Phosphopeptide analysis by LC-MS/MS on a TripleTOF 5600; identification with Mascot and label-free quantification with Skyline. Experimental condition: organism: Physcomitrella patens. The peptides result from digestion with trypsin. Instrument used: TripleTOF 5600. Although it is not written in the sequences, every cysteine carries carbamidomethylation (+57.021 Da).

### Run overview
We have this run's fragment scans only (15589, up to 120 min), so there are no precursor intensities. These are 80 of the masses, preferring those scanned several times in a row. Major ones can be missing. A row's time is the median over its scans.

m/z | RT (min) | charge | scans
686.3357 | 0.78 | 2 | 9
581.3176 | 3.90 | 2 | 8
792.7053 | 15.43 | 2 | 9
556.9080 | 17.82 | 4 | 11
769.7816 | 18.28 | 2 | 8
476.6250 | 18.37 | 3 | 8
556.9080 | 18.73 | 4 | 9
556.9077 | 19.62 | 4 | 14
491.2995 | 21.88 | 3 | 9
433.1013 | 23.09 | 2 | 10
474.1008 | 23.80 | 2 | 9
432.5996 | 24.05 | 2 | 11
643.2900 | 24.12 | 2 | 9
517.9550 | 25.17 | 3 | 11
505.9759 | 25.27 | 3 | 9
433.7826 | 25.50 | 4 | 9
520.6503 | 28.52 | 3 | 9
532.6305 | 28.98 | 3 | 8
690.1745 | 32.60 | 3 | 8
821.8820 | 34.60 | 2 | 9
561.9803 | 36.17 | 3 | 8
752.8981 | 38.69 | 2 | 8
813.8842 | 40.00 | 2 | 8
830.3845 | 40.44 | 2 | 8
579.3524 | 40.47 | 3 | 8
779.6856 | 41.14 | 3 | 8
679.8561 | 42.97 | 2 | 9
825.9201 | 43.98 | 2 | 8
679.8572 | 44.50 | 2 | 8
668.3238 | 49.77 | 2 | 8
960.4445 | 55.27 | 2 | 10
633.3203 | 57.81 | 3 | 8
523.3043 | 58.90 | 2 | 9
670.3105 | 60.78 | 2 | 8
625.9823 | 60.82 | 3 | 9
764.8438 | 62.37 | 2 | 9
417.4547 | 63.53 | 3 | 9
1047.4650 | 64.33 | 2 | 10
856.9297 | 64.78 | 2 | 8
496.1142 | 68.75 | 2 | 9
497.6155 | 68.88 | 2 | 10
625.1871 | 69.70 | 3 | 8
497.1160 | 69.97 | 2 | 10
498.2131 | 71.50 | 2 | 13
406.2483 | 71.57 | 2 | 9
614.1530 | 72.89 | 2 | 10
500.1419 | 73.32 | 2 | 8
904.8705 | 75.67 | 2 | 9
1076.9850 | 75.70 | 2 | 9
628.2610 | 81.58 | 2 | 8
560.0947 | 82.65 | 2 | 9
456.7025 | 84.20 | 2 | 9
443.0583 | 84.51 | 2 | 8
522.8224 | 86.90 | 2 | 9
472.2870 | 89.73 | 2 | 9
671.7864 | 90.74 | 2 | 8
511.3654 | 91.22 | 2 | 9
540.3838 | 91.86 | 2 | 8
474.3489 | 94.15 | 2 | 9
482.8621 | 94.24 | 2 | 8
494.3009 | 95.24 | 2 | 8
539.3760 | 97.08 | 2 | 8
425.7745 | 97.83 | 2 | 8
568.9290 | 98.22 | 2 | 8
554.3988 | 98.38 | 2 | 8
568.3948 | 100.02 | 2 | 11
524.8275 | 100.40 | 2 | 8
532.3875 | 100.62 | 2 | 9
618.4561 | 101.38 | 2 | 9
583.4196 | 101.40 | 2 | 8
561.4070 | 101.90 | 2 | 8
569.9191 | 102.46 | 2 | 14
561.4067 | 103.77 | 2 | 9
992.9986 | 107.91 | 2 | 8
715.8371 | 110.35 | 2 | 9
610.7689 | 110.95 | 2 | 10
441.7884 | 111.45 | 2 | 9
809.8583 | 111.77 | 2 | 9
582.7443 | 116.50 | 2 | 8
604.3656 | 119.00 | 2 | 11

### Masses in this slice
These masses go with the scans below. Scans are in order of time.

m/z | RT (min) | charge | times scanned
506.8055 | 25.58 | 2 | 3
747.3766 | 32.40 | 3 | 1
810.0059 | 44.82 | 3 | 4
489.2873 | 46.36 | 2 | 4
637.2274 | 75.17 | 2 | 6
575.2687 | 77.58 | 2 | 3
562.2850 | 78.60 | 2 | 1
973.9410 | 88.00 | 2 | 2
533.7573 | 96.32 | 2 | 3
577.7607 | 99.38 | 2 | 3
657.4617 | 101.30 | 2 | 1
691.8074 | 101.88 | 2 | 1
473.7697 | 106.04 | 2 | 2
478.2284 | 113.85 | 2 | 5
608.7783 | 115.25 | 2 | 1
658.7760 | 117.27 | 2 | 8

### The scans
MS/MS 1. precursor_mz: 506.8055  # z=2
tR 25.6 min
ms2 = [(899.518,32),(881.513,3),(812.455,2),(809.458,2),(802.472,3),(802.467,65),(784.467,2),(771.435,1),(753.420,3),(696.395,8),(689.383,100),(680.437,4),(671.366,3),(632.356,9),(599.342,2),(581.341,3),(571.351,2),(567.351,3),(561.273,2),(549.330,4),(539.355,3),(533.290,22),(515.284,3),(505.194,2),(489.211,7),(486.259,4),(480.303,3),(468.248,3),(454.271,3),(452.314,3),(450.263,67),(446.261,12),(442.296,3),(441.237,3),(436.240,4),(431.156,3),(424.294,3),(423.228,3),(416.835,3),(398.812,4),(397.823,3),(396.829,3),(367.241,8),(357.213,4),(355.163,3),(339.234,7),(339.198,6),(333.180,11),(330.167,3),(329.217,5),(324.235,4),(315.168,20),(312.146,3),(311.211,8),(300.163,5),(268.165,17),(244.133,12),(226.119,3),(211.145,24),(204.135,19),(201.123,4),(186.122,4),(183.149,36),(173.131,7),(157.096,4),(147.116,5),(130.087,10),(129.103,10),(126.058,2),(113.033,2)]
Assigned peaks:
y2 +GK	204.135
y3 +E	333.180
y4 +L	446.261
y5 +S	533.290
y6 +V	632.356
y7 +G	689.383
y8 +L	802.467
y9 +P	899.518
y9++	450.263
b2 +IP	211.145
b6	567.351
b7 +L	680.437
y1-H2O	129.103
y1-NH3	130.087
y2-H2O	186.122
y3-H2O	315.168
y5-H2O	515.284
y7-H2O	671.366
y9-H2O	881.513
a2	183.149
a6	539.355
GV internal	157.096
SL internal	201.123
PLG internal	268.165
SLE internal	330.167
LGVS internal	357.213
Candidate: IPLGVSLEGK
Match confidence: 99%
Alternative assignments: none in contention

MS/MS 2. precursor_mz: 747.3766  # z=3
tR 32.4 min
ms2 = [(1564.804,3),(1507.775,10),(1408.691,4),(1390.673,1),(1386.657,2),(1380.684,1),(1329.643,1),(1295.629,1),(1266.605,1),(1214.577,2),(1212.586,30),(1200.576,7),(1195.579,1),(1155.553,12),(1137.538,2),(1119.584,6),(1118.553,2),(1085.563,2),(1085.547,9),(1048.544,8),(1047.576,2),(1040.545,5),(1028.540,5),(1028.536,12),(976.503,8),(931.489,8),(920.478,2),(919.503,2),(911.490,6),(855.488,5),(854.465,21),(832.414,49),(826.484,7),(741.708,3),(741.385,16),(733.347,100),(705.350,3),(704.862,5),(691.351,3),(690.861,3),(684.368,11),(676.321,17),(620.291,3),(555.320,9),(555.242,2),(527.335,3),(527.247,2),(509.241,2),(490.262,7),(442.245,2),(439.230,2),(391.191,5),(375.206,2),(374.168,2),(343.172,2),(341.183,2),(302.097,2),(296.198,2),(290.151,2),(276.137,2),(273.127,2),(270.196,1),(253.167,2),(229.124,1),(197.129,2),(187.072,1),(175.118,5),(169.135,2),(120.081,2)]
Assigned peaks:
y1 +R	175.118
y2 +D	290.151
y3 +T	391.191
y4 +V	490.262
y6 +GE	676.321
y7 +G	733.347
y8 +V	832.414
y9 +V	931.489
y10 +P	1028.536
y11 +G	1085.563
y12 +D	1200.576
y13 +E	1329.643
y14 +G	1386.657
b2 +IR	270.196
b5 +DAV	555.320
b6 +E	684.368
b7 +G	741.385
b8 +L	854.465
b9 +G	911.490
b10 +E	1040.545
b11 +D	1155.553
b12 +G	1212.586
b14 +PV	1408.691
b14++	704.862
b15 +V	1507.775
b16 +G	1564.804
y3-NH3	374.168
b2-NH3	253.167
b4-NH3	439.230
b11-H2O	1137.538
b12-NH3	1195.579
b14-H2O	1390.673
a8	826.484
precursor-NH3+++	741.708
PV-CO internal	169.135
DA internal	187.072
PV internal	197.129
PVV internal	296.198
GED internal	302.097
RDA internal	343.172
Candidate: IRDAVEGLGEDGPVVGGEVTDR
Match confidence: 99%
Alternative assignments: none in contention

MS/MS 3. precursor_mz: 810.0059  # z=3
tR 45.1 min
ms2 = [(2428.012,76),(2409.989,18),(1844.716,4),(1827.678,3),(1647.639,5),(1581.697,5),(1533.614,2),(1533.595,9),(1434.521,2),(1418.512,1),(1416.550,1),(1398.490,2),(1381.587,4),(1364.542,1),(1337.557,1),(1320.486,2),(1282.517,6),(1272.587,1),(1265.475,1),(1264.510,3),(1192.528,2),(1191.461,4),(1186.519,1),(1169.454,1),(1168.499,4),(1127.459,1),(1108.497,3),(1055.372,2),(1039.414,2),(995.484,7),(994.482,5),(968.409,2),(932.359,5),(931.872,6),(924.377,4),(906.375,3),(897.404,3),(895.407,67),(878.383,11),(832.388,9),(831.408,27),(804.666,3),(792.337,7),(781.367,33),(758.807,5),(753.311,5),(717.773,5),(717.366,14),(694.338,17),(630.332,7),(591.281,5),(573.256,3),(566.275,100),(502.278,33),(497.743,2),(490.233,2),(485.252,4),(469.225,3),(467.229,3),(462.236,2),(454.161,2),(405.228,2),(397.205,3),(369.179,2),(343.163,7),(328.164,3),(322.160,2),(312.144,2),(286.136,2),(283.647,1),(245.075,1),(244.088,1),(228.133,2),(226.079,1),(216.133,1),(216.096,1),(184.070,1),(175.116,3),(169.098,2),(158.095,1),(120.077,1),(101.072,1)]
Assigned peaks: none made
Candidate: unknown

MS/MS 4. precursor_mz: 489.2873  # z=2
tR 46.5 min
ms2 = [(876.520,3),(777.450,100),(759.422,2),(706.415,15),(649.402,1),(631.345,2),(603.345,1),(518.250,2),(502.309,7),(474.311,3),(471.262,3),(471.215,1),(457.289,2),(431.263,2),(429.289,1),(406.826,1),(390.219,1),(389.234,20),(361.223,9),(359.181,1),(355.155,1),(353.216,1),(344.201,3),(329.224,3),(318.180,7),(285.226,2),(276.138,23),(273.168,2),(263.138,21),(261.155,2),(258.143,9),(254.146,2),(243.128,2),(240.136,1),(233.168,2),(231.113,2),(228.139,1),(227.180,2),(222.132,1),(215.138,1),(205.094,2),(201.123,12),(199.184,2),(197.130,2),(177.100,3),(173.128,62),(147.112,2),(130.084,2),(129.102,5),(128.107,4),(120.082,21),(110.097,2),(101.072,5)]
Assigned peaks:
y1 +K	147.112
y3 +LE	389.234
y5 +FL	649.402
y6 +G	706.415
y7 +A	777.450
y8 +V	876.520
b2 +TV	201.123
y1-H2O	129.102
y1-NH3	130.084
y2-H2O	258.143
b3-H2O	254.146
a2	173.128
GFL internal	318.180
GFLL internal	431.263
imm F	120.082
Candidate: TVAGFLLEK
Match confidence: 99%
Alternative assignments: none in contention

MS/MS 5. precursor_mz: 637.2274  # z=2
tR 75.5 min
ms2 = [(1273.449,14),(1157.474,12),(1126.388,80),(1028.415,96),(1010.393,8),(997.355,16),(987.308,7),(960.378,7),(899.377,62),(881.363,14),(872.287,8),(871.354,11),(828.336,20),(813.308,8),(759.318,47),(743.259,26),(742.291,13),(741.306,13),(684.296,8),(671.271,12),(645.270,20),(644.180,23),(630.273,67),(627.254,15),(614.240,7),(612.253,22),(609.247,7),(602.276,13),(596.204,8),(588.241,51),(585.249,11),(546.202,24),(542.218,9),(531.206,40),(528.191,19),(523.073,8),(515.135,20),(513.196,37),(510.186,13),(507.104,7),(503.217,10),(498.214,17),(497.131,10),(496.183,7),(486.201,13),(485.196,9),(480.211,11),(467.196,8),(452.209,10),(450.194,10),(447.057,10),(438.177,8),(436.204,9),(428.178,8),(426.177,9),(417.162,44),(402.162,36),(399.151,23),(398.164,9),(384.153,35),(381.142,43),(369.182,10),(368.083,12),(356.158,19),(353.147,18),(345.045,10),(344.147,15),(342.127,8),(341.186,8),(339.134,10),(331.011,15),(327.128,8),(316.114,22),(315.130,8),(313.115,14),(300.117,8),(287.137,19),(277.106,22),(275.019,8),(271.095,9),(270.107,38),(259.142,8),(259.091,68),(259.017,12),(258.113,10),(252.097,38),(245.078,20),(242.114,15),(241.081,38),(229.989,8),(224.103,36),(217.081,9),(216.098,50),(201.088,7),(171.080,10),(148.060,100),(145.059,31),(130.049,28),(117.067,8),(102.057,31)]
Assigned peaks:
y1 +E	148.060
y2 +E	277.106
y4 +S(ph)A	515.135
y5 +E	644.180
y6 +V	743.259
y7 +E	872.287
y8 +D	987.308
b2 +SG	145.059
b3 +A	216.098
b4 +A	287.137
b5 +D	402.162
b6 +E	531.206
b7 +V	630.273
b8 +E	759.318
b10 +S(ph)A	997.355
b11 +E	1126.388
y1-H2O	130.049
y2-H2O	259.091
y4-H3PO4	417.162
y4-H2O	497.131
y5-H3PO4	546.202
y6-H3PO4	645.270
y9-H3PO4	960.378
b5-H2O	384.153
b6-H2O	513.196
b7-H2O	612.253
b8-H2O	741.306
b9-H3PO4	828.336
b10-H3PO4	899.377
b11-H3PO4	1028.415
a2	117.067
a4	259.142
a7	602.276
precursor-H3PO4++	588.241
precursor	1273.449
AE internal	201.088
DE-CO internal	217.081
DE internal	245.078
GAAD internal	315.130
ADE internal	316.114
DEV internal	344.147
ES(ph)A internal	368.083
Candidate: SGAADEVES(ph)AEE
Match confidence: 99%
Alternative assignments: none in contention

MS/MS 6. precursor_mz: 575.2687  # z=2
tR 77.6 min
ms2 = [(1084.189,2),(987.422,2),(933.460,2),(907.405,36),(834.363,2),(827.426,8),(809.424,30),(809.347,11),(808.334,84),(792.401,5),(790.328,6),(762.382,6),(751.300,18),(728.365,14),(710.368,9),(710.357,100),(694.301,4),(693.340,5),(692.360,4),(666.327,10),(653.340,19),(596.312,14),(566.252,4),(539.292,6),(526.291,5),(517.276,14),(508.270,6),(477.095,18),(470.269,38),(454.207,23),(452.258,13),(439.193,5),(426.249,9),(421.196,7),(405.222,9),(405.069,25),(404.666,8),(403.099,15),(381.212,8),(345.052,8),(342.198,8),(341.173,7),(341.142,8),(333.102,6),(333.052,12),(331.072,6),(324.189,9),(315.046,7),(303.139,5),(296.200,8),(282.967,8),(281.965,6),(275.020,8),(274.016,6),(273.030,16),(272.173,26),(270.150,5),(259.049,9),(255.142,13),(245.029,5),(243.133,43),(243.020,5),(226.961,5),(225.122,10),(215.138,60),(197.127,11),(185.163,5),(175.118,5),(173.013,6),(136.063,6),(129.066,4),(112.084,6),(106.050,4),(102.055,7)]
Assigned peaks:
y1 +R	175.118
y2 +P	272.173
y4 +PT	470.269
y6 +GS(ph)	694.301
y7 +G	751.300
y8 +G	808.334
y8++	404.666
y9 +V	907.405
y9++	454.207
b2 +EL	243.133
b3 +V	342.198
y2-NH3	255.142
y4-H2O	452.258
y5-H3PO4	539.292
y5-H3PO4++	270.150
y6-H3PO4	596.312
y7-H3PO4	653.340
y8-H3PO4	710.357
y8-H2O	790.328
y9-H3PO4	809.424
y9-H3PO4++	405.222
b2-H2O	225.122
b3-H2O	324.189
b4-H2O	381.212
a1	102.055
a2	215.138
precursor-H2O++	566.252
Candidate: ELVGGGS(ph)PTPR
Match confidence: 99%
Alternative assignments: none in contention

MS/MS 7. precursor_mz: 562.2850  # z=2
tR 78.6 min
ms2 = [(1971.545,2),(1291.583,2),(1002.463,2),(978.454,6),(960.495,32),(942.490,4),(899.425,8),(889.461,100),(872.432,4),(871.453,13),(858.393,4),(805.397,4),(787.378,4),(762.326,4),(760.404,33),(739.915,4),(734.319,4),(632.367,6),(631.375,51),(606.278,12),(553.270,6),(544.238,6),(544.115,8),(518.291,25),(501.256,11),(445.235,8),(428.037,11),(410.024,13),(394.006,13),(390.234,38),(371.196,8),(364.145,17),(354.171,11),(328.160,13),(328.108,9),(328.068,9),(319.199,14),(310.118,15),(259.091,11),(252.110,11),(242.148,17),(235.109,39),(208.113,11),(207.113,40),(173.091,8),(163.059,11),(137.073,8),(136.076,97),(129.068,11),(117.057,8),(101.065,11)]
Assigned peaks:
y3 +TAK	319.199
y4 +A	390.234
y5 +Q	518.291
y6 +L	631.375
y8 +EE	889.461
y8++	445.235
y9 +A	960.495
b2 +YA	235.109
b3 +E	364.145
b5 +EL	606.278
y8-H2O	871.453
y8-NH3	872.432
y9-H2O	942.490
a2	207.113
precursor-H2O++	553.270
AT internal	173.091
LQ internal	242.148
EE internal	259.091
imm Y	136.076
Candidate: YAEELQATAK
Match confidence: 99%
Alternative assignments: none in contention

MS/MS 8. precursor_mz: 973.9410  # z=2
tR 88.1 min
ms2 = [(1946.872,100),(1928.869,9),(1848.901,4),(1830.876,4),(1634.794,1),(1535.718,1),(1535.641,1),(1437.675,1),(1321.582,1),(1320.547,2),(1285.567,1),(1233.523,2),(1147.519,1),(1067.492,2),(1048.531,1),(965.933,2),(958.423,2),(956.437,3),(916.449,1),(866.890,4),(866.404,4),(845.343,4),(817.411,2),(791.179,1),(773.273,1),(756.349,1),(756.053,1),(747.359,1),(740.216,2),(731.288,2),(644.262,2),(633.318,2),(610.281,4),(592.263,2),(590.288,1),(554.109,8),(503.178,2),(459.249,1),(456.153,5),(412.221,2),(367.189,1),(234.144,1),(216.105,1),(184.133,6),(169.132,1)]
Assigned peaks:
y2 +SK	234.144
y6	644.262
y7 +S	731.288
y8 +N	845.343
y9 +L	958.423
y12 +SST	1233.523
y13 +S	1320.547
y15 +NT	1535.641
y17++ +PV	866.404
b4	412.221
y5-H3PO4	459.249
y7-H3PO4	633.318
y8-H3PO4	747.359
y11-H3PO4	1048.531
y15-H3PO4	1437.675
y17-H3PO4++	817.411
b6-NH3	610.281
precursor	1946.872
Candidate: QSPVNTSSSTLNSSGS(ph)VSK
Match confidence: 70%
Alternative assignments: QSPVNTSSSTLNSS(ph)GSVSK, probability 20%; QSPVNTSSSTLNSSGSVS(ph)K, probability 5%
Positional isomers that this scan does not fully resolve.

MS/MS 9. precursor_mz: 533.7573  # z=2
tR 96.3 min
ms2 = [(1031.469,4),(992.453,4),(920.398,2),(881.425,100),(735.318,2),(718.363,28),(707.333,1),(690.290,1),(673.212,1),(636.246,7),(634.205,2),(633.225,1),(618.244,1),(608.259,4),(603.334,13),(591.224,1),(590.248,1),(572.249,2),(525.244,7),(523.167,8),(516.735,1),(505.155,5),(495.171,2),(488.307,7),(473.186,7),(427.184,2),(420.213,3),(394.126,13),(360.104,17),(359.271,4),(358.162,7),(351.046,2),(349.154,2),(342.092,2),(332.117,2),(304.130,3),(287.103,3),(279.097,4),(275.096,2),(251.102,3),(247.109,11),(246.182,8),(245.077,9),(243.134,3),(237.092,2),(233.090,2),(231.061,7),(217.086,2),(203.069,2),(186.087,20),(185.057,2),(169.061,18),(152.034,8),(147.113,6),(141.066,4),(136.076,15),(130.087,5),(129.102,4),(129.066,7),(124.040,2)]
Assigned peaks:
y1 +K	147.113
y2 +V	246.182
y3 +L	359.271
y4 +E	488.307
y5 +D	603.334
y6 +D	718.363
y7 +Y	881.425
b2 +GQ	186.087
b3 +Y	349.154
b8	920.398
y1-H2O	129.102
y1-NH3	130.087
y8-NH3	992.453
b2-NH3	169.061
precursor-NH3++	525.244
DD internal	231.061
EL internal	243.134
DE internal	245.077
YD-CO internal	251.102
YD internal	279.097
DDE-H2O internal	342.092
DEL internal	358.162
DDE internal	360.104
YDD internal	394.126
DDEL internal	473.186
YDDE internal	523.167
imm Y	136.076
Candidate: GQYDDELVK
Match confidence: 99%
Alternative assignments: none in contention

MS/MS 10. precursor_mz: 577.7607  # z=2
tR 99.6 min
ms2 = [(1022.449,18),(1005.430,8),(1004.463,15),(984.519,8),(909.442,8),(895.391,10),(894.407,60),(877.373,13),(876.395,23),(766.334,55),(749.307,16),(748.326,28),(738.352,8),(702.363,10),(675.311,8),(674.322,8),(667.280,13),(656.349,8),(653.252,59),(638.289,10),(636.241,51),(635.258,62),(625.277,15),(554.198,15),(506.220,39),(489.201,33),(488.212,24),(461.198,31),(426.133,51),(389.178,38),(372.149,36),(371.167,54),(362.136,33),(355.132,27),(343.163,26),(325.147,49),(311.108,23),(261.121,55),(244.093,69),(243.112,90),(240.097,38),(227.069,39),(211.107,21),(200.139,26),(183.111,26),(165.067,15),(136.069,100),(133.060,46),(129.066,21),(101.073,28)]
Assigned peaks:
y1 +N	133.060
y2 +Q	261.121
y3 +Q	389.178
b3 +QVD	343.163
b4 +Y	506.220
b5 +M(ox)	653.252
b6 +I	766.334
b7 +Q	894.407
b8 +Q	1022.449
y2-NH3	244.093
y3-H2O	371.167
y3-NH3	372.149
b2-NH3	211.107
b3-H2O	325.147
b4-H2O	488.212
b4-NH3	489.201
b5-H2O	635.258
b5-NH3	636.241
b6-H2O	748.326
b6-NH3	749.307
b7-H2O	876.395
b7-NH3	877.373
b8-H2O	1004.463
b8-NH3	1005.430
a1	101.073
a2	200.139
DYM(ox) internal	426.133
Candidate: QVDYM(ox)IQQN
Match confidence: 99%
Alternative assignments: none in contention

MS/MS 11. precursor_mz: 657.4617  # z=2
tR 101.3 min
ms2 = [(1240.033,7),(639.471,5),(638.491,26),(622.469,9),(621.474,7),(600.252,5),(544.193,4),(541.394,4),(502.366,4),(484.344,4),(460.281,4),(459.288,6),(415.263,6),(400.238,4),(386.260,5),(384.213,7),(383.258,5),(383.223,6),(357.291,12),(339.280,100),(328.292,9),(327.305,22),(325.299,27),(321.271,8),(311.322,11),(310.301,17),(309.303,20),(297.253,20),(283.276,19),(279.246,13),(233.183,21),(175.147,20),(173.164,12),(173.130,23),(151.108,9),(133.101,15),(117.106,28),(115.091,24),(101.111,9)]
Assigned peaks: none made
Candidate: no peptide assigned

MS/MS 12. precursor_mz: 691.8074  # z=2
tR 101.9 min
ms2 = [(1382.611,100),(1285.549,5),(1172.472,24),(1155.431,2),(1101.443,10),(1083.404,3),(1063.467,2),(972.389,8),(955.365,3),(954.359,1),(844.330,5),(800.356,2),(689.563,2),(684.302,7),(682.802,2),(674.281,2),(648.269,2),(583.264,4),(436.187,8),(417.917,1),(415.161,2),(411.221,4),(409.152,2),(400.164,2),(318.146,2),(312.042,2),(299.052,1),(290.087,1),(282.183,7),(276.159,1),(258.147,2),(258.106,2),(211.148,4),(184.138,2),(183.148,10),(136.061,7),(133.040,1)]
Assigned peaks:
y2 +EK	276.159
y3 +C	436.187
y4 +F	583.264
y5 +T	684.302
y6 +C	844.330
y7 +Q	972.389
y8 +E	1101.443
y9 +A	1172.472
y10 +L	1285.549
b3 +PLA	282.183
b4 +E	411.221
b7 +QCT	800.356
y2-H2O	258.147
y7-NH3	955.365
y8-H2O	1083.404
y9-NH3	1155.431
a2	183.148
precursor-H2O++	682.802
precursor	1382.611
CTF internal	409.152
Candidate: PLAEQCTFCEK
Match confidence: 99%
Alternative assignments: none in contention

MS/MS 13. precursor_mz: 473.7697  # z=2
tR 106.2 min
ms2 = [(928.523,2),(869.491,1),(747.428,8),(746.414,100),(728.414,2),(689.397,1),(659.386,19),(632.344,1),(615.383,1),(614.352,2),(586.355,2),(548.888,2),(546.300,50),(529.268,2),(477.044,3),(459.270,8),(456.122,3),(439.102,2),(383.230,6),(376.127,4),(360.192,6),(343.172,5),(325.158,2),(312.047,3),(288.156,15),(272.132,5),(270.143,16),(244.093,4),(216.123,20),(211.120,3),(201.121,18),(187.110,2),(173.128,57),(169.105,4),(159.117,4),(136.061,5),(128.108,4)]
Assigned peaks:
y4	360.192
y5 +V	459.270
y6 +S	546.300
y7 +I	659.386
y8 +S	746.414
b2 +SI	201.121
b3 +S	288.156
y3-NH3	272.132
y4-NH3	343.172
y6-NH3	529.268
y8-H2O	728.414
b3-H2O	270.143
b4-H2O	383.230
a2	173.128
Candidate: SISISVARGG
Match confidence: 99%
Alternative assignments: none in contention

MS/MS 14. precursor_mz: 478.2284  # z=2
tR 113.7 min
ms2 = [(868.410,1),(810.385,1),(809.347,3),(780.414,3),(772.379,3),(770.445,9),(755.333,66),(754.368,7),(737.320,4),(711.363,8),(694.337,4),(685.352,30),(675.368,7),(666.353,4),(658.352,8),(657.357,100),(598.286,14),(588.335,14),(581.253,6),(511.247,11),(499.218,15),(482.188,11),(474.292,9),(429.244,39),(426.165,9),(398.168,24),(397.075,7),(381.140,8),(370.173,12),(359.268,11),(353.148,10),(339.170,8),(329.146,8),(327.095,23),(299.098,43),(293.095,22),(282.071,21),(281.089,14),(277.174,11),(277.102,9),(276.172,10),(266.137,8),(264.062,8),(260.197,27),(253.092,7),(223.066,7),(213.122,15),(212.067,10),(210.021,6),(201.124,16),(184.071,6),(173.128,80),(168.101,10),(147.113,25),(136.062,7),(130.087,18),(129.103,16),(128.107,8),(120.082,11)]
Assigned peaks:
y1 +K	147.113
y2 +L	260.197
y3 +V	359.268
y4 +D	474.292
y5 +N	588.335
y6 +S(ph)	755.333
y7 +L	868.410
b2 +SL	201.124
b7	809.347
y1-H2O	129.103
y1-NH3	130.087
y6-H3PO4	657.357
y6-H2O	737.320
y7-H3PO4	770.445
b5-H3PO4	499.218
b6-H3PO4	598.286
b7-H3PO4	711.363
a2	173.128
precursor-H3PO4++	429.244
LS(ph) internal	281.089
NDV internal	329.146
S(ph)ND internal	397.075
Candidate: SLS(ph)NDVLK
Match confidence: 98%
Alternative assignments: none in contention

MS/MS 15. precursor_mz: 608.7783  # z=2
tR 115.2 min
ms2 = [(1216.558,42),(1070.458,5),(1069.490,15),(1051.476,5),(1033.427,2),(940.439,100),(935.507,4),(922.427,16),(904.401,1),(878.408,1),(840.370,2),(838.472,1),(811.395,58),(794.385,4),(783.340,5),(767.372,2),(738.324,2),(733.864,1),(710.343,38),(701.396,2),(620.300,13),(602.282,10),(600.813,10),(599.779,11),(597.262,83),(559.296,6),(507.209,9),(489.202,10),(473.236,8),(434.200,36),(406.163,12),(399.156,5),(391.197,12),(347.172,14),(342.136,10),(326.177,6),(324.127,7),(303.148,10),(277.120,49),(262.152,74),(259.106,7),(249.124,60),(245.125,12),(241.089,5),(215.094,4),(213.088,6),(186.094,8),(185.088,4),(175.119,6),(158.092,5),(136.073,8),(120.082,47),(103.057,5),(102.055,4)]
Assigned peaks:
y1 +R	175.119
y2 +S	262.152
y4 +GD	434.200
y5 +Y	597.262
y6 +L	710.343
y7 +T	811.395
y8 +E	940.439
y9 +E	1069.490
b2 +FE	277.120
b3 +E	406.163
b4 +T	507.209
b5 +L	620.300
b7 +YG	840.370
y1-NH3	158.092
y2-NH3	245.125
y8-H2O	922.427
y9-H2O	1051.476
b2-H2O	259.106
b4-H2O	489.202
b5-H2O	602.282
a2	249.124
precursor-H2O++	599.779
precursor	1216.558
imm E	102.055
imm F	120.082
imm Y	136.073
Candidate: FEETLYGDSR
Match confidence: 99%
Alternative assignments: none in contention

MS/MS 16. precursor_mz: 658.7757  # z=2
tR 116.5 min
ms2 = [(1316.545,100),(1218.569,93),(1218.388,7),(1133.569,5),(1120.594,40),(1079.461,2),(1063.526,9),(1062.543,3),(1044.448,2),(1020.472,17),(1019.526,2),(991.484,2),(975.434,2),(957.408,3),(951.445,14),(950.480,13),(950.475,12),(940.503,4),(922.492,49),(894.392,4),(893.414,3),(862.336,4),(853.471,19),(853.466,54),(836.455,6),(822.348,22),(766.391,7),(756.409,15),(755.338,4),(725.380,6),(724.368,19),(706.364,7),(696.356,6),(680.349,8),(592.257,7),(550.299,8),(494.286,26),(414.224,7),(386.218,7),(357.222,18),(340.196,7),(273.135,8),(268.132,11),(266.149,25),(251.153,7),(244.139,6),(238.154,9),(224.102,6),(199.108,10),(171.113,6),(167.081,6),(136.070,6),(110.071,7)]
Assigned peaks:
y4	592.257
y5 +Y	755.338
y7 +PV	951.445
b2 +TP	199.108
b7	862.336
b8 +L	975.434
y2-H3PO4	244.139
y3-H3PO4	357.222
y4-H3PO4	494.286
y6-H3PO4	756.409
y7-H3PO4	853.466
y8-H3PO4	1020.472
b3-H3PO4	268.132
b8-H2O	957.408
b9-H3PO4	1044.448
a2	171.113
precursor	1316.545
imm H	110.071
Candidate: TPS(ph)PVYHLS(ph)R
Match confidence: 70%
Alternative assignments: T(ph)PSPVYHLS(ph)R, probability 25%
Positional isomers that this scan does not fully resolve.

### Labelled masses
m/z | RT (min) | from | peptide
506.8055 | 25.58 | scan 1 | IPLGVSLEGK
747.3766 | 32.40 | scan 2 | IRDAVEGLGEDGPVVGGEVTDR
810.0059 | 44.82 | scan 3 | unlabelled
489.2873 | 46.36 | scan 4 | TVAGFLLEK
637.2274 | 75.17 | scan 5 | SGAADEVES(ph)AEE
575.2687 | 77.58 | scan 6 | ELVGGGS(ph)PTPR
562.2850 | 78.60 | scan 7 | YAEELQATAK
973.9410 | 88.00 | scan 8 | QSPVNTSSSTLNSSGS(ph)VSK (site uncertain)
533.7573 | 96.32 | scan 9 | GQYDDELVK
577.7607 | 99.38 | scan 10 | QVDYM(ox)IQQN
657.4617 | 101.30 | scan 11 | unlabelled
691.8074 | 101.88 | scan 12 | PLAEQCTFCEK
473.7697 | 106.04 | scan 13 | SISISVARGG
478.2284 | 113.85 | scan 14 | SLS(ph)NDVLK
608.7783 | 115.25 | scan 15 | FEETLYGDSR
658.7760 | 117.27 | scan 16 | TPS(ph)PVYHLS(ph)R (site uncertain)